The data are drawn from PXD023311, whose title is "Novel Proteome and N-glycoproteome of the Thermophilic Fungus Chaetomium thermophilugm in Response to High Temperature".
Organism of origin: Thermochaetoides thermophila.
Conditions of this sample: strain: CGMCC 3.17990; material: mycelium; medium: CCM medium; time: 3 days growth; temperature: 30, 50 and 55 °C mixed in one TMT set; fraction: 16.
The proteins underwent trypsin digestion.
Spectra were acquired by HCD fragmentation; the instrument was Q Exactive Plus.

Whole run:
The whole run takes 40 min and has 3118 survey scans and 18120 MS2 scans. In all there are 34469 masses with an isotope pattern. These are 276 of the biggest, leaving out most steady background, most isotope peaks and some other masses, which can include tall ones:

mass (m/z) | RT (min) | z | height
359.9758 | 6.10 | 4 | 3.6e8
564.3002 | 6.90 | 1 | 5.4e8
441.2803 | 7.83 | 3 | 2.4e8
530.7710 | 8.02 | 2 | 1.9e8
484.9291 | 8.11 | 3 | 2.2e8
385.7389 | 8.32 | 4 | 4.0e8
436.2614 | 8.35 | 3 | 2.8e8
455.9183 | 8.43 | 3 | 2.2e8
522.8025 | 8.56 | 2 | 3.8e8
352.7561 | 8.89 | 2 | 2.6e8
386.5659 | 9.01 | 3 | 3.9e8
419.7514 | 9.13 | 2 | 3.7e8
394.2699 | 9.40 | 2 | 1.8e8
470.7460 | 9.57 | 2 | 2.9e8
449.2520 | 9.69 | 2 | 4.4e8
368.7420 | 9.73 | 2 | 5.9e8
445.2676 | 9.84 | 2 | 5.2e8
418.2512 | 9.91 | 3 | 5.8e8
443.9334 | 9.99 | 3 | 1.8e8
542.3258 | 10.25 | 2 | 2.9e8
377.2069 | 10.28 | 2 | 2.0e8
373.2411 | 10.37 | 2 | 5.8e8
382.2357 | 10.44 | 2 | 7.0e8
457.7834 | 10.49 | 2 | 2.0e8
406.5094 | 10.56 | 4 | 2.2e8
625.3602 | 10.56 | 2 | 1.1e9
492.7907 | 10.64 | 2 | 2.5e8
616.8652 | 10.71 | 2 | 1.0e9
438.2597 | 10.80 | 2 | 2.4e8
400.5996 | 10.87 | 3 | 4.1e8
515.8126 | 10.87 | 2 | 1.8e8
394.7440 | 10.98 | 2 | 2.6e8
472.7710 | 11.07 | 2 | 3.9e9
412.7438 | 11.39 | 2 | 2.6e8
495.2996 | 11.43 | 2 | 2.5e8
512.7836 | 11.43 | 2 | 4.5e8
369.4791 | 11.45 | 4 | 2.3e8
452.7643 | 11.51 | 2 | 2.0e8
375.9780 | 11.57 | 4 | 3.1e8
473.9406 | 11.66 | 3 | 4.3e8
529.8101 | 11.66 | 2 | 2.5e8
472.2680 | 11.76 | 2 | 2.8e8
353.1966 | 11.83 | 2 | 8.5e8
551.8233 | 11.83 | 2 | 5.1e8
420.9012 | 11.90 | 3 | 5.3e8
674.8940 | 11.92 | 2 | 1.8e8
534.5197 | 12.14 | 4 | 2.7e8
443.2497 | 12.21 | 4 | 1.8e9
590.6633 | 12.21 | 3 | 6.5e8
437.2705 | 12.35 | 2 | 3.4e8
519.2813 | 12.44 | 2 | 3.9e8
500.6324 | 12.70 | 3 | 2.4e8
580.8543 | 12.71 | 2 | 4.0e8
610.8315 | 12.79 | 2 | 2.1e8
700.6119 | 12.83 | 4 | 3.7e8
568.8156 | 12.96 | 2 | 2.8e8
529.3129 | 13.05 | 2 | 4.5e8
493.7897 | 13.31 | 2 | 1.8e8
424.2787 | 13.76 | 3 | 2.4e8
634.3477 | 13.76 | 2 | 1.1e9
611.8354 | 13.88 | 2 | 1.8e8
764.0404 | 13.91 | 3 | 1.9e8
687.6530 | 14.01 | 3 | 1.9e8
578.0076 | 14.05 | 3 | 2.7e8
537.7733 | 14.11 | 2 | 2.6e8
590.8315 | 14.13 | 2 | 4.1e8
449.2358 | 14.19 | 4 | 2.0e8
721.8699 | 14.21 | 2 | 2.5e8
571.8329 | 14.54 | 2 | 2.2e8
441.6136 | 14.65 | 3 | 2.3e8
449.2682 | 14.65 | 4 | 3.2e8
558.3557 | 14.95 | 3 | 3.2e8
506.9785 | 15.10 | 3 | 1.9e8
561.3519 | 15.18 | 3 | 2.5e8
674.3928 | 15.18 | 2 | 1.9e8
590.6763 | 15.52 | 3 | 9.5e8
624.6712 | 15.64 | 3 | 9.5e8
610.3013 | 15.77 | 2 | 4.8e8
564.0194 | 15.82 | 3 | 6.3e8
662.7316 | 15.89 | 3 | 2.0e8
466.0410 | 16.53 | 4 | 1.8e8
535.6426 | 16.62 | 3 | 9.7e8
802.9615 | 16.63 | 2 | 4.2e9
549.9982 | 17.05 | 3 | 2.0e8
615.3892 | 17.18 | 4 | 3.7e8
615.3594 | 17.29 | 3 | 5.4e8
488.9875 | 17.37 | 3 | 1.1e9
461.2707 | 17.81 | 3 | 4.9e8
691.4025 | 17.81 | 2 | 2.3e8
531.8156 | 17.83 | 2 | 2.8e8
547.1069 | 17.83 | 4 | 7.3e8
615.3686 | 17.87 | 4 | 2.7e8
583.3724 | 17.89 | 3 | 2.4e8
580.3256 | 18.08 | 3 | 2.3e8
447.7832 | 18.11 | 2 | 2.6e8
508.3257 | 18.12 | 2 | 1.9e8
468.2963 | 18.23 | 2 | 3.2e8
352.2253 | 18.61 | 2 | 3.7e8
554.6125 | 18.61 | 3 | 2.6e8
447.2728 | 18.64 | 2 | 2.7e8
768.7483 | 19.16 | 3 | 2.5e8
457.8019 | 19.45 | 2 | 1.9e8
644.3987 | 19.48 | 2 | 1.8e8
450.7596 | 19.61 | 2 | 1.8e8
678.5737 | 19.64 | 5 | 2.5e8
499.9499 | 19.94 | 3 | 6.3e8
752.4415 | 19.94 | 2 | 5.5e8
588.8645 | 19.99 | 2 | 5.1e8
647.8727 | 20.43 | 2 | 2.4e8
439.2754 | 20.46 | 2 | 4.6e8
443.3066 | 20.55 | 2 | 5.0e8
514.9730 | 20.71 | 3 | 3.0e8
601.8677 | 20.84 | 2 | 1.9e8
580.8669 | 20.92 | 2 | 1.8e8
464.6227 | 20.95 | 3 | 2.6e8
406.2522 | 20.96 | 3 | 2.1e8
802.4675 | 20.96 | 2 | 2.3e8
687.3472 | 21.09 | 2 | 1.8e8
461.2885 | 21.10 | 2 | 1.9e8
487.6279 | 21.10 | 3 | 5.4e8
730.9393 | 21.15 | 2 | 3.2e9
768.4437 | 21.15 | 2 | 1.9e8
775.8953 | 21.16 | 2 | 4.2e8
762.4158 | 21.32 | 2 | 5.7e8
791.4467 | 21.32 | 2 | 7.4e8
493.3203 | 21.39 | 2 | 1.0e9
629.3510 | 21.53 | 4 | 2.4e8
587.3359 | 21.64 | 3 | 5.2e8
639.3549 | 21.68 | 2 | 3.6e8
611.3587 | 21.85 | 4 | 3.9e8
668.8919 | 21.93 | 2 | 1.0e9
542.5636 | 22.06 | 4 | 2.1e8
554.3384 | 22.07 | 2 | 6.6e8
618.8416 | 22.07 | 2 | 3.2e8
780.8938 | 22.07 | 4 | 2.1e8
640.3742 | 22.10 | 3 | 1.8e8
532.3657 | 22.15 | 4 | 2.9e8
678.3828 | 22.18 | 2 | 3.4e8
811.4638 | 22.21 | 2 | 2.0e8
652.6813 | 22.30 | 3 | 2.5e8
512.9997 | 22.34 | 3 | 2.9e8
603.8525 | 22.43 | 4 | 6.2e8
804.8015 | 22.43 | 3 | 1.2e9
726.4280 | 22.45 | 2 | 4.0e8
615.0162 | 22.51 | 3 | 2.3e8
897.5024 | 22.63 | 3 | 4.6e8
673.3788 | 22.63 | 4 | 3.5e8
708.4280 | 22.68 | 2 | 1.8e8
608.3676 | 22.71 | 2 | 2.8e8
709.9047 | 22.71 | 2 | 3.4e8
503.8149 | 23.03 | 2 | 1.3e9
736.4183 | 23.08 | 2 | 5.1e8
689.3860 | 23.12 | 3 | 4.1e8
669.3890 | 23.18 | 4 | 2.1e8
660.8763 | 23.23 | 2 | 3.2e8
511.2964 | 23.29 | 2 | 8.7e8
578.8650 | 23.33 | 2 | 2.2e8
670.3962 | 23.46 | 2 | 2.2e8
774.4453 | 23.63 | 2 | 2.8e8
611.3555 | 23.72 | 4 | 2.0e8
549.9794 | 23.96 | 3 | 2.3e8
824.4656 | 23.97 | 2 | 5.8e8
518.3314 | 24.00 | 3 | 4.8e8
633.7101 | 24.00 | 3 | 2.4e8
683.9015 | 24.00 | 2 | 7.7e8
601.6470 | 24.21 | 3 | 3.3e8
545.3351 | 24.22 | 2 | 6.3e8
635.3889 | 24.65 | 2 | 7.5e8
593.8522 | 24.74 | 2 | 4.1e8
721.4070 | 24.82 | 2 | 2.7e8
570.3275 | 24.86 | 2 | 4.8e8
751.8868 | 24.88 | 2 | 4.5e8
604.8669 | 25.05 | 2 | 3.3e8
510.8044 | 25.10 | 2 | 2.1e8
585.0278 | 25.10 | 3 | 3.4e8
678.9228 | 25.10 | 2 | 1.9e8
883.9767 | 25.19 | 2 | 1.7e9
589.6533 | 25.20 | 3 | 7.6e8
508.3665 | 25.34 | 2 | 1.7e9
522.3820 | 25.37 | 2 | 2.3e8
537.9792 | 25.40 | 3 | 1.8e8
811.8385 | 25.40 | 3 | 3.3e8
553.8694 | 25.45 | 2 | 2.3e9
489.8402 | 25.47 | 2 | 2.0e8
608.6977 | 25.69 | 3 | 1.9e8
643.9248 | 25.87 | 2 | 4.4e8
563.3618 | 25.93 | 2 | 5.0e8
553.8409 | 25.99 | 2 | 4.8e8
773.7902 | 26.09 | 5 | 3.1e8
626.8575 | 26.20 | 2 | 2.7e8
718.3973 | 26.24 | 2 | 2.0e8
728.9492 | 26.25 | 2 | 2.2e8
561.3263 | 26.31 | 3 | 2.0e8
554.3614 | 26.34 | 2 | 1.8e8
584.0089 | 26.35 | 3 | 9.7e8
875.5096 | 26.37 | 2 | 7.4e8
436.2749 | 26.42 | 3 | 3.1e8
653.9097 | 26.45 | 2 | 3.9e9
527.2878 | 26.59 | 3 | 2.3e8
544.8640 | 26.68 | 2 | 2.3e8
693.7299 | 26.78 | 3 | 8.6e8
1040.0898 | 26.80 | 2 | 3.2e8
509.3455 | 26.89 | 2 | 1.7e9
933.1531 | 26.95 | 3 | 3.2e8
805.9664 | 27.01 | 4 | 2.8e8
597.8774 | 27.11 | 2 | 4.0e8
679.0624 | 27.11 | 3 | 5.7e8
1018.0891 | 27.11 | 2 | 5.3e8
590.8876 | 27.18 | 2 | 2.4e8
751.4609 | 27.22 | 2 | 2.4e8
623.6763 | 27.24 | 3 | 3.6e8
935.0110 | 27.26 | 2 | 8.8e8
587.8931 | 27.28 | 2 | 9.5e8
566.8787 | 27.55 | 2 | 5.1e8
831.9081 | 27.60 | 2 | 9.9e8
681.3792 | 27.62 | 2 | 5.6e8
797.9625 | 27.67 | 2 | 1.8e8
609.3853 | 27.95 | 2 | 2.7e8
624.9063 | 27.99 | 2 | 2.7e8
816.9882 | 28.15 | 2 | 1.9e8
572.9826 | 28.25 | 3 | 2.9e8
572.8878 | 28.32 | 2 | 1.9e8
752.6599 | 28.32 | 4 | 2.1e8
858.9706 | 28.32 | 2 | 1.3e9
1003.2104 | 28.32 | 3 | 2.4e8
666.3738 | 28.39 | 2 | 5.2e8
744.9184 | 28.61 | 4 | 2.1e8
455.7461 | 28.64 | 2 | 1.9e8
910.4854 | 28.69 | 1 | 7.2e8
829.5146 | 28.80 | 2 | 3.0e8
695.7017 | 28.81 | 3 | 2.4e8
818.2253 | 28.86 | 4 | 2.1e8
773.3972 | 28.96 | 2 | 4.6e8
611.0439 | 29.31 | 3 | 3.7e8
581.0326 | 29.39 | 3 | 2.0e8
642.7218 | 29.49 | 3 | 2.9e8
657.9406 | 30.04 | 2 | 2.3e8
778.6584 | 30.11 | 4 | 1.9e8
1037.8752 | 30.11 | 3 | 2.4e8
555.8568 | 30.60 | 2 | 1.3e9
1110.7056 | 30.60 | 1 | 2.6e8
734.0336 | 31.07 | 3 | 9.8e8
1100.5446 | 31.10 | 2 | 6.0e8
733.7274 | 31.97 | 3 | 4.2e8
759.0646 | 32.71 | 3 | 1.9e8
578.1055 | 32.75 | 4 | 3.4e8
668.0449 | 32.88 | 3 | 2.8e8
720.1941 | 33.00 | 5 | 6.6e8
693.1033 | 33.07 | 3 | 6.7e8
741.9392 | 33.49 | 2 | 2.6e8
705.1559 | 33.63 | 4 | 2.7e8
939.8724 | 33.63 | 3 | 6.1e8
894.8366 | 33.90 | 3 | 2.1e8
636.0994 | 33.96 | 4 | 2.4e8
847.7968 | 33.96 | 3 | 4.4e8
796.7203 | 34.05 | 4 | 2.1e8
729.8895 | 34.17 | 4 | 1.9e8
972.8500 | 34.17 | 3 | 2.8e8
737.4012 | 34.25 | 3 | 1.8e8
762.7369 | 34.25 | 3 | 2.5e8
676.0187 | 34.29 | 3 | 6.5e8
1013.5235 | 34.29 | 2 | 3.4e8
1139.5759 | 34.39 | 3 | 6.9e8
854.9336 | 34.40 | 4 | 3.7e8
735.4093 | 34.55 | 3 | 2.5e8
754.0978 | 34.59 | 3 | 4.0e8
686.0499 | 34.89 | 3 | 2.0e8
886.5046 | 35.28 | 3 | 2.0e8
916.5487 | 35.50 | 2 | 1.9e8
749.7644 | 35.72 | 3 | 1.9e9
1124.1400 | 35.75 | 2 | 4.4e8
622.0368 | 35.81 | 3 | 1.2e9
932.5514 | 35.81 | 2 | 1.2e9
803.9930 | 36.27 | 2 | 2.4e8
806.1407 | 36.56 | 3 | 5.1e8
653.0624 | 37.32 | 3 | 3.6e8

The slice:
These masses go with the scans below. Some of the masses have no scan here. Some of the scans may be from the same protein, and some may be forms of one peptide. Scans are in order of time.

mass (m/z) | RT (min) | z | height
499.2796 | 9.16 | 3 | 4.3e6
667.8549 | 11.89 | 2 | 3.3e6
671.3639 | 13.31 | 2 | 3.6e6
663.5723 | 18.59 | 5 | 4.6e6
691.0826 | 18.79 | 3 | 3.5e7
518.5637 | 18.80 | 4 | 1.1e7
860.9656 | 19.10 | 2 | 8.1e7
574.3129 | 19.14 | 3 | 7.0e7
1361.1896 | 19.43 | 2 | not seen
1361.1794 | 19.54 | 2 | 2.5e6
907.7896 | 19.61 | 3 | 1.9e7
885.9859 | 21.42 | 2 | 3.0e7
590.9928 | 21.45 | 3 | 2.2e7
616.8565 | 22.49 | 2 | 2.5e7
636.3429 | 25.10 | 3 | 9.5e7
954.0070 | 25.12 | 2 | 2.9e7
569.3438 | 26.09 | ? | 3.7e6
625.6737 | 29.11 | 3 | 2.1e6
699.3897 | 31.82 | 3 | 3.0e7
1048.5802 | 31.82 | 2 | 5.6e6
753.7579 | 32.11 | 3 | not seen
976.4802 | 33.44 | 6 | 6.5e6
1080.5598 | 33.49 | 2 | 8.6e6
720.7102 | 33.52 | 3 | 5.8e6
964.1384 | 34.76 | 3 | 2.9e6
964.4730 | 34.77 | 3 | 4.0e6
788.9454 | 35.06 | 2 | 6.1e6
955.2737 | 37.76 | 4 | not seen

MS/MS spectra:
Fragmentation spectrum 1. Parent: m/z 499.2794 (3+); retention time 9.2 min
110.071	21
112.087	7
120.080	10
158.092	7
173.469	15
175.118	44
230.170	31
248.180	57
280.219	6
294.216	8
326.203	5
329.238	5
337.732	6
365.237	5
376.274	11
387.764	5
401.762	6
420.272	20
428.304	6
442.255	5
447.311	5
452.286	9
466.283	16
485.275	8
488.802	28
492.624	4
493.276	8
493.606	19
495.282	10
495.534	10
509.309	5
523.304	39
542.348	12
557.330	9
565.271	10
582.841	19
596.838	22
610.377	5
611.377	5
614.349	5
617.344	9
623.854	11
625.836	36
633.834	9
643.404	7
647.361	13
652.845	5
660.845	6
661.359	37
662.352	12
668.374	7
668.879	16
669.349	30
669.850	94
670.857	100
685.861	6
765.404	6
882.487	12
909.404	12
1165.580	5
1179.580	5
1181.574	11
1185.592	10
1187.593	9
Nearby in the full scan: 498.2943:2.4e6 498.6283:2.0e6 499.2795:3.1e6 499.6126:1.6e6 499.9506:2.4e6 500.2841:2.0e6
Suggested sequence: (tmt)-K(tmt)SQENFER (0.99)
Protein: Small ribosomal subunit protein uS10m (CTHT_0022500, G0S4E2, Chaetomium thermophilum)
Explained peaks:
ion	m/z
immonium R-NH3	112.09
immonium F	120.08
y1-NH3	158.09
y1	175.12
intact tag	230.17
b1^2+	294.22
b2^2+	337.73
b3^2+	401.76
b4^2+	466.28
prec-H2O^3+	493.28
prec-NH3^3+	493.61
b5^2+	523.30
y4	565.27
b6^2+	596.84
b7-NH3^2+	652.85
b7^2+	661.36
y7	909.40

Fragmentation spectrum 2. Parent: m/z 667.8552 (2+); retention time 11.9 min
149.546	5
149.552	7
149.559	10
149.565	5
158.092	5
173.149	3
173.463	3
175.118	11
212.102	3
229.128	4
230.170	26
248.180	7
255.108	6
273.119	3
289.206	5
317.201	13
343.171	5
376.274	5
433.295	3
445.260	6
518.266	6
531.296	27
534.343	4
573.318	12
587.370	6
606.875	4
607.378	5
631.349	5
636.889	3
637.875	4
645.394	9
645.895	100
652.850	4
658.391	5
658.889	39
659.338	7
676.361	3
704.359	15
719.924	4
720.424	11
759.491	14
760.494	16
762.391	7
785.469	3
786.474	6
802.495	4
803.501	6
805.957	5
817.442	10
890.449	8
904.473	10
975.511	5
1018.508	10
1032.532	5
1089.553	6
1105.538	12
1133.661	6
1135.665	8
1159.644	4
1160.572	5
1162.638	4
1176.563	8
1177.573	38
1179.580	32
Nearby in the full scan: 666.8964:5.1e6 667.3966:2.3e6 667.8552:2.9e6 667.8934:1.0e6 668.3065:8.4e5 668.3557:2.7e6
Suggested sequence: (tmt)-SQQMLSAGGAR (0.99)
Protein: Dynein heavy chain, cytoplasmic (CTHT_0038920, G0S3U5, Chaetomium thermophilum)
Explained peaks:
ion	m/z
y1-NH3	158.09
y1	175.12
y2-NH3	229.13
intact tag	230.17
SAGG internal	273.12
a1	289.21
b1	317.20
y4-NH3	343.17
b2	445.26
y6	518.27
b3	573.32
y7	631.35
prec-NH3^2+	659.34
a4	676.36
b4	704.36
y8	762.39
b5	817.44
y9	890.45
b6	904.47
b7	975.51
y10	1018.51
b8	1032.53
b9	1089.55

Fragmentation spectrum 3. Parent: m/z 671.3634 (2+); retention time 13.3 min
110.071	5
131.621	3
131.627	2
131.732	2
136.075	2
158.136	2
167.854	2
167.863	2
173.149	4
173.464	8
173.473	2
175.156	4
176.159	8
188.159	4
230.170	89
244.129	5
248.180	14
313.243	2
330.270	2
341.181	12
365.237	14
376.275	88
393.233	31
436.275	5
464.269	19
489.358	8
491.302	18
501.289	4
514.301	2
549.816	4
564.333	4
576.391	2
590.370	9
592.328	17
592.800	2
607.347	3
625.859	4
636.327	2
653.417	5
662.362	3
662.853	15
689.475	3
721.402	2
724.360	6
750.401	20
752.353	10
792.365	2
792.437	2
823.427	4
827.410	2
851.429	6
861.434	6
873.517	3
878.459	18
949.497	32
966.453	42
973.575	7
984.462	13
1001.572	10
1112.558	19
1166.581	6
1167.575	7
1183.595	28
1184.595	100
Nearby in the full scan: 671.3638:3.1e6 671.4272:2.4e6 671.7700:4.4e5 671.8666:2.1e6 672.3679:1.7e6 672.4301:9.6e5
Suggested sequence: (tmt)-YAQC(cam)VDK(tmt) (0.99)
Protein: Uncharacterized protein (CTHT_0053570, G0SDZ7, Chaetomium thermophilum)
Explained peaks:
ion	m/z
immonium Y	136.08
intact tag	230.17
a1	365.24
y1	376.28
b1	393.23
a2	436.28
b2	464.27
y2	491.30
a3	564.33
y3	590.37
b3	592.33
prec-H2O^2+	662.36
prec-NH3^2+	662.85
a4	724.36
y4	750.40
b4	752.35
a5	823.43
b5	851.43
y5-NH3	861.43
y5	878.46
y6	949.50
b6	966.45

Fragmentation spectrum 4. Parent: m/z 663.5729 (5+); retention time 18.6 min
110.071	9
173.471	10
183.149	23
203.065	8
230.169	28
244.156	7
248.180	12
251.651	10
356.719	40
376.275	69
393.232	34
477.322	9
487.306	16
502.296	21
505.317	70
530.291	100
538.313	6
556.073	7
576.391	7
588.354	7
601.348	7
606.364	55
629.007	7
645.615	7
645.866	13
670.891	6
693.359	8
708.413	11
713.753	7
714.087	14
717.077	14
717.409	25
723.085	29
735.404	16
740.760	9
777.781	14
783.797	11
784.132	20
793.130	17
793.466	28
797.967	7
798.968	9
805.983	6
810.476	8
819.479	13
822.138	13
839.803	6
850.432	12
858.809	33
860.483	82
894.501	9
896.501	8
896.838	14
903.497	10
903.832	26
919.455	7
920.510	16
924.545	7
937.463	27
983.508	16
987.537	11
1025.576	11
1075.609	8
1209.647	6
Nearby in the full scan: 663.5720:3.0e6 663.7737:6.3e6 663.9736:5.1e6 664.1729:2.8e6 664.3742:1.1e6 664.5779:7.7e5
Suggested sequence: (tmt)-YHPIGADK(tmt)PVIRPYTPISDETEK(tmt) (0.99)
Protein: NADH-cytochrome b5 reductase (CTHT_0060350, G0SF05, Chaetomium thermophilum)
Explained peaks:
ion	m/z
immonium H	110.07
SD internal	203.07
intact tag	230.17
y2-H2O^2+	244.16
y1	376.28
b1	393.23
y2-H2O	487.31
a2	502.30
y2	505.32
b2	530.29
y3-H2O	588.35
GADK(tmt) internal	601.35
y3	606.36
b8^2+	670.89
b15^3+	723.09
y4	735.40
y16^3+	777.78
b17^3+	793.13
b17^3+ isotope	793.47
b18^3+	822.14
y18^3+	839.80
y5	850.43
y19^3+	858.81
b19^3+	860.48
y20^3+	896.50
y20^3+ isotope	896.84
b20^3+	903.50
b20^3+ isotope	903.83
y6-H2O	919.46
y6	937.46
b7	983.51
y15^2+	987.54
b15-NH3^2+	1075.61

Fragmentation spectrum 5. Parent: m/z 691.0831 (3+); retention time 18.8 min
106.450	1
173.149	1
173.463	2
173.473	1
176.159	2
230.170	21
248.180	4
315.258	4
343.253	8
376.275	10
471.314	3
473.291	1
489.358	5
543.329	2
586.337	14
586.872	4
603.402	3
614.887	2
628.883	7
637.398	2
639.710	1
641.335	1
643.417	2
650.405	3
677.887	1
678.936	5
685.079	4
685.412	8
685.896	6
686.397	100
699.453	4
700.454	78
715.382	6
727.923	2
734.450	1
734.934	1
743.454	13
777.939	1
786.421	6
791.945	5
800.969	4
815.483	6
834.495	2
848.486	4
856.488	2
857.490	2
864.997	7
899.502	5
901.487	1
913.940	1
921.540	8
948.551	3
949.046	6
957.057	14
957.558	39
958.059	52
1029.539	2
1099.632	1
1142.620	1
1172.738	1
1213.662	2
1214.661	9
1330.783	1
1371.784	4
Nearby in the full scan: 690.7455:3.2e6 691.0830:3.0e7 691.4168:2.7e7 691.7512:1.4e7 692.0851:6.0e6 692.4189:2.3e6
Suggested sequence: (tmt)-LQDEAIK(tmt)DPNIK(tmt) (0.99)
Protein: Small ribosomal subunit protein uS10m (CTHT_0022500, G0S4E2, Chaetomium thermophilum)
Explained peaks:
ion	m/z
intact tag	230.17
a1	315.26
b1	343.25
y1	376.28
b2	471.31
K(tmt)D internal	473.29
y2	489.36
b3	586.34
y6^2+	586.87
y3	603.40
b7^2+	628.88
y7^2+	643.42
b8-NH3^2+	677.89
y8^2+	678.94
prec-H2O^3+	685.08
prec-NH3^3+	685.41
b8^2+	686.40
y4	700.45
b4	715.38
y9-H2O^2+	734.45
y9^2+	743.45
b5	786.42
b10^2+	791.95
y10^2+	800.97
y5	815.48
b11^2+	848.49
y11-NH3^2+	856.49
y11^2+	865.00
b6	899.50
y6	1172.74
b8	1371.78

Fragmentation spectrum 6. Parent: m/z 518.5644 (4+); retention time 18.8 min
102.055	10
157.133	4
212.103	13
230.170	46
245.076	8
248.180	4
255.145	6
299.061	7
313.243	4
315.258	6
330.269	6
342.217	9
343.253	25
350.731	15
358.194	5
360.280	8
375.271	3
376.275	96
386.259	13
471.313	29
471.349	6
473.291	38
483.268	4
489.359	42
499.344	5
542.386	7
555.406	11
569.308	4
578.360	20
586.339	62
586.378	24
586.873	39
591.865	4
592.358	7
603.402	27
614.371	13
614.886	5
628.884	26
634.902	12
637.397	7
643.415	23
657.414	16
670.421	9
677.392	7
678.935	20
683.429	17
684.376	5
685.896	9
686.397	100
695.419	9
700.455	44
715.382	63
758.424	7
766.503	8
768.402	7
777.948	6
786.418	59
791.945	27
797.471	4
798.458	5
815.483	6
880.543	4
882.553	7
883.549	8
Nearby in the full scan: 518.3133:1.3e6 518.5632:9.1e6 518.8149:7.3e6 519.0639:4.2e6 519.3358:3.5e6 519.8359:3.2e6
Same neutral mass as scan 5, in a different charge state and at about the same time. Shared peaks include scan 5's y1, y2, y3, y4, y5, y6^2+, y7^2+ and y8^2+.
Suggested sequence: (tmt)-LQDEAIK(tmt)DPNIK(tmt) (0.99)
Protein: Small ribosomal subunit protein uS10m (CTHT_0022500, G0S4E2, Chaetomium thermophilum)
Explained peaks:
ion	m/z
immonium E	102.06
PN internal	212.10
intact tag	230.17
DE internal	245.08
a1	315.26
y4-NH3^2+	342.22
b1	343.25
y4^2+	350.73
y1	376.28
b2	471.31
y2-H2O	471.35
K(tmt)D internal	473.29
y2	489.36
AIK(tmt) internal	542.39
b3-NH3	569.31
y6-NH3^2+	578.36
b3	586.34
y3-NH3	586.38
y6^2+	586.87
y3	603.40
b7^2+	628.88
y7-NH3^2+	634.90
y7^2+	643.42
AIK(tmt)D internal	657.41
y8-NH3^2+	670.42
b8-H2O^2+	677.39
y8^2+	678.94
y4-NH3	683.43
b8^2+	686.40
y4	700.46
b4	715.38
a5	758.42
b5-H2O	768.40
b5	786.42
b10^2+	791.95
y5-H2O	797.47
y5-NH3	798.46
y5	815.48
Further peaks fit a co-eluting peptide: (tmt)-ILVPNPR/2 at m/z 519.34, with y4 483.27, b3 555.41, y6 695.42, b5 766.50

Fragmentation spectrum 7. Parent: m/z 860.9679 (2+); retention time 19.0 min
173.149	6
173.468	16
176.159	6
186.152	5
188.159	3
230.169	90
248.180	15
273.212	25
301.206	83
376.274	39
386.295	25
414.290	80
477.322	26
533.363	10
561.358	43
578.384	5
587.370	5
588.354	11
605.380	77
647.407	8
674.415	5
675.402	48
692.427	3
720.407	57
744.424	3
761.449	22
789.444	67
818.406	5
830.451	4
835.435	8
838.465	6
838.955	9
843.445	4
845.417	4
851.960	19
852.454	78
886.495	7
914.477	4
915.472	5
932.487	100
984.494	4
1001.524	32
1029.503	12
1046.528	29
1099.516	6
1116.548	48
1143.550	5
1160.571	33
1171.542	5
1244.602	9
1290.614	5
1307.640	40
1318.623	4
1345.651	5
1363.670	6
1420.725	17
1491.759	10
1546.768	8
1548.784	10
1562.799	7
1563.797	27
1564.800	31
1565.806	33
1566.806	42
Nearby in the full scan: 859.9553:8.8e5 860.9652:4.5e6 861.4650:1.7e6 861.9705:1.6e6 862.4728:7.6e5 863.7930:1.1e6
Suggested sequence: (tmt)-AIFNNPDDQTK(tmt) (0.99)
Protein: NADH-cytochrome b5 reductase (CTHT_0060350, G0SF05, Chaetomium thermophilum)
Explained peaks:
ion	m/z
intact tag	230.17
a1	273.21
b1	301.21
y1	376.27
a2	386.30
b2	414.29
y2	477.32
a3	533.36
b3	561.36
y3-H2O	587.37
y3-NH3	588.35
y3	605.38
a4	647.41
b4	675.40
y4	720.41
a5	761.45
b5	789.44
y5-NH3	818.41
y5	835.44
prec-H2O^2+	851.96
prec-NH3^2+	852.45
b6	886.50
y6-H2O	914.48
y6-H2O isotope	915.47
y6	932.49
b7-NH3	984.49
b7	1001.52
y7-NH3	1029.50
y7	1046.53
b8-NH3	1099.52
b8	1116.55
y8-NH3	1143.55
y8	1160.57
b9	1244.60
y9-NH3	1290.61
y9	1307.64
b10	1345.65
y10	1420.73

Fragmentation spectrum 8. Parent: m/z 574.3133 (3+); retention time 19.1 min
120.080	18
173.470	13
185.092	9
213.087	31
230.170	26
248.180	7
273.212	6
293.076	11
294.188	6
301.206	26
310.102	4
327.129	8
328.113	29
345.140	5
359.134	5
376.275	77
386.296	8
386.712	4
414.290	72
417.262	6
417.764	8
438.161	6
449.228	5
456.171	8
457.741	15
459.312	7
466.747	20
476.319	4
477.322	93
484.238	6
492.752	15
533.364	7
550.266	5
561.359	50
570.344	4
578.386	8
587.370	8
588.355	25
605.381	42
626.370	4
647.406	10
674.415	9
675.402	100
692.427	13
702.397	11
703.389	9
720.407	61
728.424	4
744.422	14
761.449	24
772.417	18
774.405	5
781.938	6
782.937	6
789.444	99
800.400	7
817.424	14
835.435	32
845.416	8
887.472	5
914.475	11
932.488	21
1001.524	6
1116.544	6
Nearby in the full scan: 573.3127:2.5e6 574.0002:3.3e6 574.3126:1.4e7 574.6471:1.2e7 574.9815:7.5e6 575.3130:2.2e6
The same neutral mass as scan 7, in a different charge state and at about the same time. Shared peaks include that scan's b7, b8, y1, y2, y3, y4, y5 and y6.
Suggested sequence: (tmt)-AIFNNPDDQTK(tmt) (0.99)
Protein: NADH-cytochrome b5 reductase (CTHT_0060350, G0SF05, Chaetomium thermophilum)
Explained peaks:
ion	m/z
immonium F	120.08
PD-CO internal	185.09
PD internal	213.09
intact tag	230.17
a1	273.21
y3-H2O^2+	294.19
b1	301.21
NPD internal	327.13
PDD internal	328.11
DQT internal	345.14
y1	376.28
a2	386.30
b2	414.29
PDDQ internal	456.17
y6-H2O^2+	457.74
y2-H2O	459.31
y6^2+	466.75
y2	477.32
a3	533.36
b3	561.36
y3-H2O	587.37
y3-NH3	588.36
y3	605.38
a4	647.41
b4	675.40
y4-H2O	702.40
y4	720.41
a5	761.45
b5-NH3	772.42
b5	789.44
y5-H2O	817.42
y5	835.44
y6-H2O	914.48
y6	932.49
b7	1001.52
b8	1116.54

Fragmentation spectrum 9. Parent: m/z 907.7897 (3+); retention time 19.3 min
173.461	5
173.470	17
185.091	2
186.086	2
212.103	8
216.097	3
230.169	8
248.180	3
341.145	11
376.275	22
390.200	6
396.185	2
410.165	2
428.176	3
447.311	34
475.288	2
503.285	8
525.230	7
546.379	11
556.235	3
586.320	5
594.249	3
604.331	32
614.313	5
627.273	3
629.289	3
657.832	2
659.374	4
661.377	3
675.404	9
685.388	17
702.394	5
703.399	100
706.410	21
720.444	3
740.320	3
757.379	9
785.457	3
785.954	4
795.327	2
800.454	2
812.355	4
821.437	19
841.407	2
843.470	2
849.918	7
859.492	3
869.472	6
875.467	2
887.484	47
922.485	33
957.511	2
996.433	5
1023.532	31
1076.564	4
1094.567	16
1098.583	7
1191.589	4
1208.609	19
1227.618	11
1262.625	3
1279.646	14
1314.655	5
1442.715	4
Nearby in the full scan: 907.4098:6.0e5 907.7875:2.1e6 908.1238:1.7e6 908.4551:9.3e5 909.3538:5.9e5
Suggested sequence: (tmt)-C(cam)ITVPSPNESQANATTDC(cam)VAK(tmt) (0.99)
Protein: Uncharacterized protein (CTHT_0053570, G0SDZ7, Chaetomium thermophilum)
Explained peaks:
ion	m/z
PS internal	185.09
AN internal	186.09
PN internal	212.10
SQ internal	216.10
intact tag	230.17
PNE internal	341.15
y1	376.28
b1	390.20
PSPN internal	396.19
SPNE internal	428.18
y2	447.31
a2	475.29
b2	503.29
PSPNE internal	525.23
y3	546.38
PNESQ internal	556.24
b3-H2O	586.32
b3	604.33
PNESQA internal	627.27
a4	675.40
b4-H2O	685.39
b4	703.40
y4	706.41
b5	800.45
y5	821.44
a6	859.49
b6-H2O	869.47
b6	887.48
y6	922.49
y7	1023.53
y8-H2O	1076.56
y8	1094.57
b8	1098.58
y9-NH3	1191.59
y9	1208.61
b9	1227.62
y10-NH3	1262.63
y10	1279.65
b10	1314.66
b11	1442.72

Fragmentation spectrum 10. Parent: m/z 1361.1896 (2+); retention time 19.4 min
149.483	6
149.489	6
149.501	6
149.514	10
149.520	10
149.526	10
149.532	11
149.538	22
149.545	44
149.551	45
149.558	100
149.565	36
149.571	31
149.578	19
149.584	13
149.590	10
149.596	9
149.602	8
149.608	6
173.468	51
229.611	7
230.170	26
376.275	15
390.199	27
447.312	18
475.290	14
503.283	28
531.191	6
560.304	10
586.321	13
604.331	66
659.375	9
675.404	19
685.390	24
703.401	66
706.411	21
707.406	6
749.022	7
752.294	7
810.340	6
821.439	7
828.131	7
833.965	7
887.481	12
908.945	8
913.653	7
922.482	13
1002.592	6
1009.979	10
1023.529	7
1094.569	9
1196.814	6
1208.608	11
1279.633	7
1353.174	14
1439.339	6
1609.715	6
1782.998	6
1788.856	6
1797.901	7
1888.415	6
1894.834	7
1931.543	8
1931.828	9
The same neutral mass as scan 9, in a different charge state and at about the same time. Shared peaks include that scan's y2, y4, y5, y6, y7, y8, y9 and y10.
Suggested sequence: (tmt)-C(cam)ITVPSPNESQANATTDC(cam)VAK(tmt) (0.90)
Protein: Uncharacterized protein (CTHT_0053570, G0SDZ7, Chaetomium thermophilum)
Explained peaks:
ion	m/z
intact tag	230.17
y1	376.28
b1	390.20
y2	447.31
a2	475.29
b2	503.28
b3-H2O	586.32
b3	604.33
a4	675.40
b4-H2O	685.39
b4	703.40
y4	706.41
y5	821.44
b6	887.48
y15-H2O^2+	908.95
y6	922.48
y17^2+	1009.98
y7	1023.53
y8	1094.57
y9	1208.61
y10	1279.63

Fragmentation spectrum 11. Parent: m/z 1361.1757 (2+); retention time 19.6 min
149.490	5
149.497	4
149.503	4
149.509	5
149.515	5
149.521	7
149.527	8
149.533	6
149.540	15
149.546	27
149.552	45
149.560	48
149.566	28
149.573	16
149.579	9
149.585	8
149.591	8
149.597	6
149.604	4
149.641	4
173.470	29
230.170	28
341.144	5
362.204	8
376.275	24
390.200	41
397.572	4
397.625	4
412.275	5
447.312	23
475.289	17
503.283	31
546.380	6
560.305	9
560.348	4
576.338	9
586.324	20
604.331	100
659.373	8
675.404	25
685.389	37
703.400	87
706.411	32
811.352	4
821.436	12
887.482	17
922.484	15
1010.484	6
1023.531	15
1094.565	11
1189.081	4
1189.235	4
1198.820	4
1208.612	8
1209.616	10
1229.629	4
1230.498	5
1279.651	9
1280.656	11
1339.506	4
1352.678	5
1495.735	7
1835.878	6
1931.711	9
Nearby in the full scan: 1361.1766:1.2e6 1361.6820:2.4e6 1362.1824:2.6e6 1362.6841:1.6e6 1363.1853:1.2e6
The same neutral mass as scan 9, at another charge and at about the same time. Shared peaks include that scan's y3, y4, y5, y6, y7, y8, y9 and y10.
Suggested sequence: (tmt)-C(cam)ITVPSPNESQANATTDC(cam)VAK(tmt) (0.99)
Protein: Uncharacterized protein (CTHT_0053570, G0SDZ7, Chaetomium thermophilum)
Explained peaks:
ion	m/z
intact tag	230.17
PNE internal	341.14
a1	362.20
y1	376.28
b1	390.20
y2	447.31
a2	475.29
b2	503.28
y3	546.38
a3	576.34
b3-H2O	586.32
b3	604.33
a4	675.40
b4-H2O	685.39
b4	703.40
y4	706.41
y5	821.44
b6	887.48
y6	922.48
y7	1023.53
y8	1094.57
y9	1208.61
b9-H2O	1209.62
y10	1279.65
y10 isotope	1280.66
prec-NH3^2+	1352.68
b12-H2O	1495.74

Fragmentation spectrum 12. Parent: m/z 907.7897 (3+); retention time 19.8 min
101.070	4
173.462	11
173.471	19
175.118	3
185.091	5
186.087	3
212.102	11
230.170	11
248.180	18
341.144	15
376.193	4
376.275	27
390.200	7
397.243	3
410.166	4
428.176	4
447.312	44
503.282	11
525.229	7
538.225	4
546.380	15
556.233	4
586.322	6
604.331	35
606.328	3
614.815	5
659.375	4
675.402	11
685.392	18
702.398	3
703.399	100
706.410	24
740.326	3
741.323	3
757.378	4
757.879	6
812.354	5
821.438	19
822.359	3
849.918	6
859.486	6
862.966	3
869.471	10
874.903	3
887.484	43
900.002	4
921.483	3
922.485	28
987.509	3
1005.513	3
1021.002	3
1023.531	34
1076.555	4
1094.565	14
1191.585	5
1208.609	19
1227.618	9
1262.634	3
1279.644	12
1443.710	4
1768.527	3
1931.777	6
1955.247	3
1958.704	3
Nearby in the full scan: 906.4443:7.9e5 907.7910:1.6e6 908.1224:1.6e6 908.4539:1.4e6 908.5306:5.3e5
Same precursor as scan 9. Recurring here: that scan's y3, y4, y5, y6, y7, y8, y9 and y10.
Suggested sequence: (tmt)-C(cam)ITVPSPNESQANATTDC(cam)VAK(tmt) (0.99)
Protein: Uncharacterized protein (CTHT_0053570, G0SDZ7, Chaetomium thermophilum)
Explained peaks:
ion	m/z
immonium Q	101.07
PS internal	185.09
AN internal	186.09
PN internal	212.10
intact tag	230.17
PNE internal	341.14
y1	376.28
b1	390.20
SPNE internal	428.18
y2	447.31
b2	503.28
PSPNE internal	525.23
y3	546.38
PNESQ internal	556.23
b3-H2O	586.32
b3	604.33
a4	675.40
b4-H2O	685.39
b4	703.40
y4	706.41
y5	821.44
a6	859.49
b6-H2O	869.47
b6	887.48
y6	922.49
y7-H2O	1005.51
y7	1023.53
y8-H2O	1076.56
y8	1094.57
y9-NH3	1191.59
y9	1208.61
b9	1227.62
y10	1279.64

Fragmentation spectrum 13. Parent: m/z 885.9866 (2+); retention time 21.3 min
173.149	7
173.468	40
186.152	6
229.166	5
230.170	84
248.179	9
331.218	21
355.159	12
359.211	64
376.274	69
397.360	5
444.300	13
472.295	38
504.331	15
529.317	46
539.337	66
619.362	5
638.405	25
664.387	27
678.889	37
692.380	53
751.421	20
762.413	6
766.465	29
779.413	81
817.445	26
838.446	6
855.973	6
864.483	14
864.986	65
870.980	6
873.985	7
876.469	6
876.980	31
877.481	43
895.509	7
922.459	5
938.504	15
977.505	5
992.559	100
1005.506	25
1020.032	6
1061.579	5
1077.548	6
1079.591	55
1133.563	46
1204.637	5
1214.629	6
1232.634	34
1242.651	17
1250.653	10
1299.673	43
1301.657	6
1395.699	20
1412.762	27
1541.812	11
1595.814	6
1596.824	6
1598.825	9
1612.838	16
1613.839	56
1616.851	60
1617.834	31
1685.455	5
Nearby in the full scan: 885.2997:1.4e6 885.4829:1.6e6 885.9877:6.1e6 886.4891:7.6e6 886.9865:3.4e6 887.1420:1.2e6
Suggested sequence: (tmt)-ELGYSPEQVYK(tmt) (0.99)
Protein: NADH-cytochrome b5 reductase (CTHT_0060350, G0SF05, Chaetomium thermophilum)
Explained peaks:
ion	m/z
intact tag	230.17
a1	331.22
PEQ internal	355.16
b1	359.21
y1	376.27
a2	444.30
b2	472.30
b3	529.32
y2	539.34
y3	638.41
a4	664.39
b4	692.38
a5	751.42
y4	766.47
b5	779.41
b6	876.47
prec-H2O^2+	876.98
prec-H2O^2+ isotope	877.48
y5	895.51
y6	992.56
b7	1005.51
y7-H2O	1061.58
y7	1079.59
b8	1133.56
a9	1204.64
b9-H2O	1214.63
b9	1232.63
y8	1242.65
y9	1299.67
b10	1395.70
y10	1412.76

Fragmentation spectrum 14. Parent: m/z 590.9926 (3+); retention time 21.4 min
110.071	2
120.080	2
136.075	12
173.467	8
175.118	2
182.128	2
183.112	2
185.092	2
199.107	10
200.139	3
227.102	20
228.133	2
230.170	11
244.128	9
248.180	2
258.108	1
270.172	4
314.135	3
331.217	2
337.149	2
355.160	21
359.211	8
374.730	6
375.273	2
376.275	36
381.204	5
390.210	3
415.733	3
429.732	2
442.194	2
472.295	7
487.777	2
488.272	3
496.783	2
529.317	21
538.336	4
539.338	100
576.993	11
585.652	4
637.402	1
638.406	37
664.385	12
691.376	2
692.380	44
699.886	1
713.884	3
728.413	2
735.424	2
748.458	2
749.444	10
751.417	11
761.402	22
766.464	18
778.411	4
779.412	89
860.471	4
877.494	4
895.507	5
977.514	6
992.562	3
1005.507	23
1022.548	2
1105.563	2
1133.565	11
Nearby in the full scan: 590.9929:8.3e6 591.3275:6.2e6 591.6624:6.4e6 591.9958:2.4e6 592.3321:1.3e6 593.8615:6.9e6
Same neutral mass as scan 13, at another charge and at about the same time. Shared peaks include scan 13's b7, b8, y1, y2, y3, y4, y5 and y6.
Suggested sequence: (tmt)-ELGYSPEQVYK(tmt) (0.99)
Protein: NADH-cytochrome b5 reductase (CTHT_0060350, G0SF05, Chaetomium thermophilum)
Explained peaks:
ion	m/z
immonium Y	136.08
SP internal	185.09
PE-CO internal	199.11
QV-CO internal	200.14
PE internal	227.10
QV internal	228.13
intact tag	230.17
EQ internal	258.11
y2^2+	270.17
SPE internal	314.14
a1	331.22
PEQ-H2O internal	337.15
PEQ internal	355.16
b1	359.21
y1	376.28
SPEQ internal	442.19
b2	472.30
y6-H2O^2+	487.78
y6-NH3^2+	488.27
y6^2+	496.78
b3	529.32
y2	539.34
y3	638.41
a4	664.39
b4	692.38
y4-H2O	748.46
y4-NH3	749.44
a5	751.42
b5-H2O	761.40
y4	766.46
b5	779.41
y5-H2O	877.49
y5	895.51
a7	977.51
y6	992.56
b7	1005.51
a8	1105.56
b8	1133.57

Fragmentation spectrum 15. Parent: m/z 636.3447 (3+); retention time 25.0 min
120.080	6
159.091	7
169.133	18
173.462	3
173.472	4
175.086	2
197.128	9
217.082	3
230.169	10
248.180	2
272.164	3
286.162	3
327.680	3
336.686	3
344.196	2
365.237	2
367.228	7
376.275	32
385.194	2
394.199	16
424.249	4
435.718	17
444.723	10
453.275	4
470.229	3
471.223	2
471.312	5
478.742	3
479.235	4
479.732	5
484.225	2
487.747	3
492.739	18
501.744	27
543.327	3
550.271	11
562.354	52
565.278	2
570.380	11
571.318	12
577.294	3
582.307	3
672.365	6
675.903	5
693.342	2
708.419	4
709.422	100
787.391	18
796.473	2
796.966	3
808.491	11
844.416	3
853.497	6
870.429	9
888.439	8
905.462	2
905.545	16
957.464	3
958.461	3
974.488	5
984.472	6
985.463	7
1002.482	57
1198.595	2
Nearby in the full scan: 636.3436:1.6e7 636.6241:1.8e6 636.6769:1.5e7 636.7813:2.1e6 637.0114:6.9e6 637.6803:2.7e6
Suggested sequence: (tmt)-HGFTDTNPVFWK(tmt) (0.99)
Protein: Proteasome subunit beta (CTHT_0059780, G0SEU9, Chaetomium thermophilum)
Explained peaks:
ion	m/z
immonium F	120.08
immonium W	159.09
PV-CO internal	169.13
PV internal	197.13
TD internal	217.08
intact tag	230.17
b3^2+	286.16
b4-H2O^2+	327.68
b4^2+	336.69
PVF internal	344.20
b1	367.23
y1	376.28
b5-H2O^2+	385.19
b5^2+	394.20
b2	424.25
b6-H2O^2+	435.72
b6^2+	444.72
y5^2+	453.28
b7-H2O^2+	492.74
b7^2+	501.74
a3	543.33
b8^2+	550.27
y2	562.35
b3	571.32
b4	672.37
y3	709.42
b5	787.39
y4	808.49
b6-H2O	870.43
b6	888.44
y5	905.55
a7	974.49
b7-H2O	984.47
b7-NH3	985.46
b7	1002.48
b9	1198.60

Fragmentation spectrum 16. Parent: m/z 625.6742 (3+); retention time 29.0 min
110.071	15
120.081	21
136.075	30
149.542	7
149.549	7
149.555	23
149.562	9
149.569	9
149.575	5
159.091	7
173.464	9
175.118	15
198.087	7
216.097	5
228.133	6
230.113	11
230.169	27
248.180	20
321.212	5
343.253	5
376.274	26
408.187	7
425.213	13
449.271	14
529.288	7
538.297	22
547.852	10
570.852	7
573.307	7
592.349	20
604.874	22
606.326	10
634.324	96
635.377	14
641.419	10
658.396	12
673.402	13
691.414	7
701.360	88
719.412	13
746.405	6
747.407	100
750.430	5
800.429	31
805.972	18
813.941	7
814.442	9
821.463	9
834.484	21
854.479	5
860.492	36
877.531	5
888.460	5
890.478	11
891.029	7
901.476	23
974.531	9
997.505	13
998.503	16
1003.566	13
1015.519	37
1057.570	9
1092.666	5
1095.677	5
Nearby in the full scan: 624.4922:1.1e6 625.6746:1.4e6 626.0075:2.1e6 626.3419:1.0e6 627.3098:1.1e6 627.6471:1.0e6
Suggested sequence: (tmt)-TSSEIINTVYIYSR (0.99)
Protein: Chromatin assembly factor 1-like protein (CTHT_0059200, G0SD74, Chaetomium thermophilum)
Explained peaks:
ion	m/z
immonium Y	136.08
y1	175.12
NT-H2O internal	198.09
NT internal	216.10
IN internal	228.13
intact tag	230.17
y3-NH3	408.19
y3	425.21
y4	538.30
a4	606.33
b4	634.32
y5	701.36
a5	719.41
b5	747.41
y6	800.43
b6	860.49
y7	901.48
b7	974.53
y8-H2O	997.51
y8	1015.52
b8-H2O	1057.57

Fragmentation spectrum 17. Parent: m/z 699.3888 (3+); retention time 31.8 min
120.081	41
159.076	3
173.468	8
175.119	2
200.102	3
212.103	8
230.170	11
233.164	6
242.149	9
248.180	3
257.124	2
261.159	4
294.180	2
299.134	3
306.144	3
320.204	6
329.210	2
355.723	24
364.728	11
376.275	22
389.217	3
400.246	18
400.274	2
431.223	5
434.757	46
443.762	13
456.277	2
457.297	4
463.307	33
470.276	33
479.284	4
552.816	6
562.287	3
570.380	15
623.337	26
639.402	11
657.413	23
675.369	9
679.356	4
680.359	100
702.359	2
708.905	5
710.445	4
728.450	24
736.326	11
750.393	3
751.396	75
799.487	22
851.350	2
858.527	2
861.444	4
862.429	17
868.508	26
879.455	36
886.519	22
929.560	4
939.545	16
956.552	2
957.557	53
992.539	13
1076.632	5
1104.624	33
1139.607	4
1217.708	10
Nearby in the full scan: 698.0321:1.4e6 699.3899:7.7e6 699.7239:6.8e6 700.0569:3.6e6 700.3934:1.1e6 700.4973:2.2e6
Suggested sequence: (tmt)-GLGLSAASAFLQAGC(cam)SK(tmt) (0.99)
Protein: Reductase-like protein (CTHT_0068090, G0SGZ3, Chaetomium thermophilum)
Explained peaks:
ion	m/z
immonium F	120.08
SA internal	159.08
QA internal	200.10
intact tag	230.17
FL-CO internal	233.16
LQ internal	242.15
QAG internal	257.12
FL internal	261.16
SAF internal	306.14
y1	376.28
FLQ internal	389.22
b2	400.27
y6-H2O^2+	431.22
b3	457.30
y2	463.31
b4	570.38
y3	623.34
b5-H2O	639.40
b5	657.41
y4	680.36
b6-H2O	710.45
b6	728.45
y5	751.40
b7	799.49
a8	858.53
y6-H2O	861.44
y6-NH3	862.43
b8-H2O	868.51
y6	879.46
b8	886.52
a9	929.56
b9-H2O	939.55
b9	957.56
y7	992.54
a10	1076.63
b10	1104.62
y8	1139.61
b11	1217.71
Further peaks fit a co-eluting peptide: (tmt)-QGM(ox)LPLTFIDPADYDR/3 at m/z 699.69, with y1 175.12, b3 562.29, b4 675.37, y6 736.33, y7 851.35

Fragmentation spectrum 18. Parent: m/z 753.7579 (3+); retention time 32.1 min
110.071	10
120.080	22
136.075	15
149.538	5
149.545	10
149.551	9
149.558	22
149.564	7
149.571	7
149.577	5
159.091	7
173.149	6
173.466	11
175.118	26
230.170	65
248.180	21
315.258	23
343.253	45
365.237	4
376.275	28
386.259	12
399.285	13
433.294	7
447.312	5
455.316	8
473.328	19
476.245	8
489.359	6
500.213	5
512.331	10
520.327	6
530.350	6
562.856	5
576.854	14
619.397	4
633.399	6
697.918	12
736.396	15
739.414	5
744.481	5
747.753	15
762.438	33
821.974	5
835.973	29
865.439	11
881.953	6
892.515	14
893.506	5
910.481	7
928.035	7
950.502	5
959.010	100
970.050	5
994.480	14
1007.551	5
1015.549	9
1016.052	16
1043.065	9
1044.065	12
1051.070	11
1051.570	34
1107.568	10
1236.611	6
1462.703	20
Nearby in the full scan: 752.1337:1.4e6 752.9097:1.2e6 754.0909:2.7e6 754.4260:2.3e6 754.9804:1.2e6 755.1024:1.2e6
Suggested sequence: (tmt)-LPK(tmt)PEEIEEFLATER (0.99)
Protein: Small ribosomal subunit protein uS10m (CTHT_0022500, G0S4E2, Chaetomium thermophilum)
Explained peaks:
ion	m/z
immonium F	120.08
y1	175.12
intact tag	230.17
a1	315.26
b1	343.25
b3^2+	399.29
PK(tmt) internal	455.32
y4	476.25
b5^2+	512.33
b6^2+	576.85
b7^2+	633.40
b8^2+	697.92
y6	736.40
prec-H2O^3+	747.75
b9^2+	762.44
b10^2+	835.97
y7	865.44
b11^2+	892.52
y13^2+	910.48
b12^2+	928.04
y14-NH3^2+	950.50
y14^2+	959.01
b13-NH3^2+	970.05
y8	994.48
y9	1107.57
y10	1236.61
y12	1462.70

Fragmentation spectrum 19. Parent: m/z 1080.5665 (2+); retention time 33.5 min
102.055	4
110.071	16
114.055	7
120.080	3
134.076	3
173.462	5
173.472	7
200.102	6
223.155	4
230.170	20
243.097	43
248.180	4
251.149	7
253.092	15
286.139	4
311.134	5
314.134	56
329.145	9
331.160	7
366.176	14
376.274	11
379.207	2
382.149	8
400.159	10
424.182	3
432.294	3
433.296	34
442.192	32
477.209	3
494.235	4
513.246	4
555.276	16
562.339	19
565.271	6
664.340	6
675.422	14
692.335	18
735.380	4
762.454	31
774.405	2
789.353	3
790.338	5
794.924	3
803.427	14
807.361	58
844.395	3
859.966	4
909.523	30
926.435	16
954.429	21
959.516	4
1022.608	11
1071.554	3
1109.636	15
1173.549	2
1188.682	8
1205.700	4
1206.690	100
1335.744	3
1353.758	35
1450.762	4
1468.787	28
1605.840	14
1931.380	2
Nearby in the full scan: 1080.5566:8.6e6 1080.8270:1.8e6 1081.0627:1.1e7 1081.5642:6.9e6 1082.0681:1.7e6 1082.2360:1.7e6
Suggested sequence: (ac)-AEAQLHDFPSLFSLEGK(tmt) (0.90)
Protein: Reductase-like protein (CTHT_0068090, G0SGZ3, Chaetomium thermophilum)
Explained peaks:
ion	m/z
immonium E	102.06
immonium H	110.07
b1	114.06
immonium F	120.08
AQ internal	200.10
LH-CO internal	223.16
intact tag	230.17
b2	243.10
LH internal	251.15
HD internal	253.09
a3	286.14
EAQ-H2O internal	311.13
b3	314.13
EAQ internal	329.15
LHD internal	366.18
y1	376.27
QLH internal	379.21
HDF internal	400.16
b4-H2O	424.18
y2	433.30
b4	442.19
QLHD internal	494.24
LHDF internal	513.25
b5	555.28
y3	562.34
a6	664.34
y4	675.42
b6	692.34
y5	762.45
b7-H2O	789.35
b7-NH3	790.34
y12^2+	803.43
b7	807.36
y13^2+	859.97
y6	909.52
a8	926.44
b8	954.43
y15^2+	959.52
y7	1022.61
prec-H2O^2+	1071.55
y8	1109.64
y9-H2O	1188.68
y9	1206.69
y10-H2O	1335.74
y10	1353.76
y11-H2O	1450.76
y11	1468.79
y12	1605.84

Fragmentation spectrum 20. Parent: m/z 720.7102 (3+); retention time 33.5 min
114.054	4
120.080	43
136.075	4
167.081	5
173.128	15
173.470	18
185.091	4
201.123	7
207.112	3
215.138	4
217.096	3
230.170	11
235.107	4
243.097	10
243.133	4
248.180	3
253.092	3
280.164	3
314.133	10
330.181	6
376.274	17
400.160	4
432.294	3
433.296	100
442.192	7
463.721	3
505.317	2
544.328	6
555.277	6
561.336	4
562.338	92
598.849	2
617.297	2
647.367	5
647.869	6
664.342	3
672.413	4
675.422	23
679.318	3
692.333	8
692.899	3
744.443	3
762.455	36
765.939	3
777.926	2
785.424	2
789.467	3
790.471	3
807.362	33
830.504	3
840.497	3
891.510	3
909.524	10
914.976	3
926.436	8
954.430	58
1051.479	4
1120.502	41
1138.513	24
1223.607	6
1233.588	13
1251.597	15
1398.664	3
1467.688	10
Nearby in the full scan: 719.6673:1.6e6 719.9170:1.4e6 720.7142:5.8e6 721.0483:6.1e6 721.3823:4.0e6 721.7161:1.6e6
The same neutral mass as scan 19, in a different charge state and at about the same time. Recurring here: that scan's b7, b8, y1, y2, y3, y4, y5 and y6.
Suggested sequence: (ac)-AEAQLHDFPSLFSLEGK(tmt) (0.99)
Protein: Reductase-like protein (CTHT_0068090, G0SGZ3, Chaetomium thermophilum)
Explained peaks:
ion	m/z
b1	114.05
immonium F	120.08
PS-H2O internal	167.08
SL-CO internal	173.13
PS internal	185.09
SL internal	201.12
FS-CO internal	207.11
LE-CO internal	215.14
FS-H2O internal	217.10
intact tag	230.17
FS internal	235.11
b2	243.10
LE internal	243.13
HD internal	253.09
b3	314.13
y1	376.27
HDF internal	400.16
y2	433.30
b4	442.19
y3-H2O	544.33
b5	555.28
y3	562.34
b11-H2O^2+	617.30
a6	664.34
y4	675.42
b6	692.33
y5-H2O	744.44
y5	762.46
b7	807.36
y6-H2O	891.51
y6	909.52
a8	926.44
b8	954.43
b9	1051.48
b10-H2O	1120.50
b10	1138.51
a11	1223.61
b11-H2O	1233.59
b11	1251.60
b12	1398.66
b13-H2O	1467.69

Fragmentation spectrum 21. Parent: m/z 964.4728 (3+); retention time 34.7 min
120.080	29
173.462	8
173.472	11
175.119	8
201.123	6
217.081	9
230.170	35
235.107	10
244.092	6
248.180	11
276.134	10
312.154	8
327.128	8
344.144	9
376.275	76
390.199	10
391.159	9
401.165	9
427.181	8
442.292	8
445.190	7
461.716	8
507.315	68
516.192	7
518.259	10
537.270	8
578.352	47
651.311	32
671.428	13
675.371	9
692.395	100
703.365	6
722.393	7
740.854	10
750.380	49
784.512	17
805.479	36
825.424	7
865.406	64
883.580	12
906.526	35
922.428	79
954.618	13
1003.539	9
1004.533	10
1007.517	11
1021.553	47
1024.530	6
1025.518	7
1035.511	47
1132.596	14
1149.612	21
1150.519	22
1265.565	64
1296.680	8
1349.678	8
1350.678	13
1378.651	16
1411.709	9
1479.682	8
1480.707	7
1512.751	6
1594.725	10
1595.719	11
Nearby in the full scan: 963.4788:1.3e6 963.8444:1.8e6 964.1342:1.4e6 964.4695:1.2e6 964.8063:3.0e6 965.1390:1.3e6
Suggested sequence: (tmt)-C(cam)FNVDGIDDLTDFQDTLNAMK(tmt) selected as M+1 (0.99)
Protein: Myosin-1 (CTHT_0058670, G0SCX1, Chaetomium thermophilum)
Explained peaks:
ion	m/z
immonium F	120.08
TD internal	217.08
intact tag	230.17
QD internal	244.09
FQ internal	276.13
IDD internal	344.14
y1	376.28
b1	390.20
DFQ internal	391.16
DGID internal	401.17
DDLT internal	445.19
y2	507.32
b2	537.27
y3	578.35
b3	651.31
y4-NH3	675.37
y4	692.40
b4	750.38
y5	805.48
b5	865.41
y6	906.53
b6	922.43
y7-H2O	1003.54
y7-NH3	1004.53
a7	1007.52
y7	1021.55
b7	1035.51
y8	1149.61
b9	1265.57
y9	1296.68
b10	1378.65
y10	1411.71
y11	1512.75
b12	1594.73
b12 isotope	1595.72

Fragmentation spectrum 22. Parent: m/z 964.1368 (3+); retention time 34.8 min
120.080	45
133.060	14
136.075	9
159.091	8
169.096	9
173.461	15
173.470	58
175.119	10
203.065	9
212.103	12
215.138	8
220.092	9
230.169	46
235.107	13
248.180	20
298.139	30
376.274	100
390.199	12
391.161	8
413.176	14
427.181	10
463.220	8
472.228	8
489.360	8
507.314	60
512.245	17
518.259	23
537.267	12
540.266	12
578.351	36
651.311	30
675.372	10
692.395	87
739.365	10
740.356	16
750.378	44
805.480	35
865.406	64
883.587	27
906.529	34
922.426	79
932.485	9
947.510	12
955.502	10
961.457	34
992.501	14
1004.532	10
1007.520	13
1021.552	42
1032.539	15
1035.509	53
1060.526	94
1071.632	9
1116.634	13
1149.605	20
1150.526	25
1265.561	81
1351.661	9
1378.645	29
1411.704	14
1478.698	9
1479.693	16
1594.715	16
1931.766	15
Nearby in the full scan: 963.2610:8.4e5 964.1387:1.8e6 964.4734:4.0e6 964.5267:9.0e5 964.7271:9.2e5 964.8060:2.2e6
Suggested sequence: (tmt)-C(cam)FNVDGIDDLTDFQDTLNAMK(tmt) (0.99)
Protein: Myosin-1 (CTHT_0058670, G0SCX1, Chaetomium thermophilum)
Explained peaks:
ion	m/z
immonium F	120.08
LT internal	215.14
intact tag	230.17
y1	376.27
b1	390.20
DFQ internal	391.16
y2	507.31
b2	537.27
y3	578.35
b3	651.31
y4-NH3	675.37
y4	692.40
b4	750.38
y5	805.48
b5	865.41
y6	906.53
b6	922.43
y7-NH3	1004.53
a7	1007.52
y7	1021.55
b7	1035.51
y8	1149.61
b8	1150.53
b9	1265.56
b10	1378.65
y10	1411.70
b11	1479.69
b12	1594.72

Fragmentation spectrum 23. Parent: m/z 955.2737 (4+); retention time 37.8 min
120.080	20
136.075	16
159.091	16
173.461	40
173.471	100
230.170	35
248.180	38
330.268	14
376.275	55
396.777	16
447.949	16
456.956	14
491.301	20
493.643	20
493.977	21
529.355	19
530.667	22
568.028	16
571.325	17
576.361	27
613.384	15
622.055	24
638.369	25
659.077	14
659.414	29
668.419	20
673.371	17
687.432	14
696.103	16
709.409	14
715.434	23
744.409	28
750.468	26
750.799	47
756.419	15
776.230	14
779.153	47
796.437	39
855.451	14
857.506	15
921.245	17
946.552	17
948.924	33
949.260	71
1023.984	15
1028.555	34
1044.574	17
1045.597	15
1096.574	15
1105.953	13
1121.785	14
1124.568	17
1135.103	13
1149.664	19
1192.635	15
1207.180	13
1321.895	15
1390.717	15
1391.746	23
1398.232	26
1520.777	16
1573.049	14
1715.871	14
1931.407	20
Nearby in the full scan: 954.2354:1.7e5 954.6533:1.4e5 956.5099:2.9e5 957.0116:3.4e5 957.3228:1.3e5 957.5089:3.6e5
Suggested sequence: (tmt)-GAVTDALGNITYDPVERPGIANLLDILSAFDK(tmt) selected as M+1 (0.85)
Protein: Small ribosomal subunit protein uS10m (CTHT_0022500, G0S4E2, Chaetomium thermophilum)
Explained peaks:
ion	m/z
immonium F	120.08
immonium Y	136.08
intact tag	230.17
y1	376.28
y2	491.30
y3	638.37
b5	673.37
y4	709.41
b6	744.41
y5	796.44
b9	1028.56
b20^2+	1135.10
b25^2+	1398.23
b13	1520.78

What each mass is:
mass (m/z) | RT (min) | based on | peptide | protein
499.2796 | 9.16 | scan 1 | (tmt)-K(tmt)SQENFER | Small ribosomal subunit protein uS10m (G0S4E2)
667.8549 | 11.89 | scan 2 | (tmt)-SQQMLSAGGAR | Dynein heavy chain, cytoplasmic (G0S3U5)
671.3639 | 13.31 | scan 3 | (tmt)-YAQC(cam)VDK(tmt) | Uncharacterized protein (G0SDZ7)
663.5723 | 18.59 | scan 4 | (tmt)-YHPIGADK(tmt)PVIRPYTPISDETEK(tmt) | NADH-cytochrome b5 reductase (G0SF05)
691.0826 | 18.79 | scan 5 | (tmt)-LQDEAIK(tmt)DPNIK(tmt) | Small ribosomal subunit protein uS10m (G0S4E2)
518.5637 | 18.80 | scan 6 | (tmt)-LQDEAIK(tmt)DPNIK(tmt) | Small ribosomal subunit protein uS10m (G0S4E2)
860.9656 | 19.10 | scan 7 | (tmt)-AIFNNPDDQTK(tmt) | NADH-cytochrome b5 reductase (G0SF05)
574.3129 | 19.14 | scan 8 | (tmt)-AIFNNPDDQTK(tmt) | NADH-cytochrome b5 reductase (G0SF05)
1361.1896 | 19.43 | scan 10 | (tmt)-C(cam)ITVPSPNESQANATTDC(cam)VAK(tmt) | Uncharacterized protein (G0SDZ7)
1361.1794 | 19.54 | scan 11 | (tmt)-C(cam)ITVPSPNESQANATTDC(cam)VAK(tmt) | Uncharacterized protein (G0SDZ7)
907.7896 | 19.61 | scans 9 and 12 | (tmt)-C(cam)ITVPSPNESQANATTDC(cam)VAK(tmt) | Uncharacterized protein (G0SDZ7)
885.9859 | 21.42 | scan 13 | (tmt)-ELGYSPEQVYK(tmt) | NADH-cytochrome b5 reductase (G0SF05)
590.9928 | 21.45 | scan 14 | (tmt)-ELGYSPEQVYK(tmt) | NADH-cytochrome b5 reductase (G0SF05)
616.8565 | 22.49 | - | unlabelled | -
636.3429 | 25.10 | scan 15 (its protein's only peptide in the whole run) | (tmt)-HGFTDTNPVFWK(tmt) | Proteasome subunit beta (G0SEU9) (rests on one peptide)
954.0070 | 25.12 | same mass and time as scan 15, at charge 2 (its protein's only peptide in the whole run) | (tmt)-HGFTDTNPVFWK(tmt) | Proteasome subunit beta (G0SEU9) (rests on one peptide)
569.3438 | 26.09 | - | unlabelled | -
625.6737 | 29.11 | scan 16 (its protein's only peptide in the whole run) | (tmt)-TSSEIINTVYIYSR | Chromatin assembly factor 1-like protein (G0SD74) (rests on one peptide)
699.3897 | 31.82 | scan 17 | (tmt)-GLGLSAASAFLQAGC(cam)SK(tmt) | Reductase-like protein (G0SGZ3)
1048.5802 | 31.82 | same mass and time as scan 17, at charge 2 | (tmt)-GLGLSAASAFLQAGC(cam)SK(tmt) | Reductase-like protein (G0SGZ3)
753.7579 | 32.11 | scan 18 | (tmt)-LPK(tmt)PEEIEEFLATER | Small ribosomal subunit protein uS10m (G0S4E2)
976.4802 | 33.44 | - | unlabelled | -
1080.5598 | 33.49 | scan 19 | (ac)-AEAQLHDFPSLFSLEGK(tmt) | Reductase-like protein (G0SGZ3)
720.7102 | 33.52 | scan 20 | (ac)-AEAQLHDFPSLFSLEGK(tmt) | Reductase-like protein (G0SGZ3)
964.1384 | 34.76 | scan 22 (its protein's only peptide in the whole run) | (tmt)-C(cam)FNVDGIDDLTDFQDTLNAMK(tmt) | Myosin-1 (G0SCX1) (rests on one peptide)
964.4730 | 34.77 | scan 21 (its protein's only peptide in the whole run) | (tmt)-C(cam)FNVDGIDDLTDFQDTLNAMK(tmt) selected as M+1 | Myosin-1 (G0SCX1) (rests on one peptide)
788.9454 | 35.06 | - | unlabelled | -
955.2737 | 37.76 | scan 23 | (tmt)-GAVTDALGNITYDPVERPGIANLLDILSAFDK(tmt) selected as M+1 | Small ribosomal subunit protein uS10m (G0S4E2)

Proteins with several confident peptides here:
- Scans 1, 5, 6, 18 and 23: 4 peptides of Small ribosomal subunit protein uS10m (CTHT_0022500, G0S4E2, Chaetomium thermophilum). These scans cover residues 220-227, 315-329, 391-402 and 598-629 of its 711 residues.
- Scans 3, 9, 10, 11 and 12: 2 peptides of Uncharacterized protein (CTHT_0053570, G0SDZ7, Chaetomium thermophilum). These scans cover residues 54-74 and 88-94 of its 195 residues.
- Scans 4, 7, 8, 13 and 14: 3 peptides of NADH-cytochrome b5 reductase (CTHT_0060350, G0SF05, Chaetomium thermophilum). These scans cover residues 141-163, 228-238 and 338-348 of its 349 residues.
- Scans 17, 19 and 20: 2 peptides of Reductase-like protein (CTHT_0068090, G0SGZ3, Chaetomium thermophilum). These scans cover residues 2-18 and 28-44 of its 282 residues.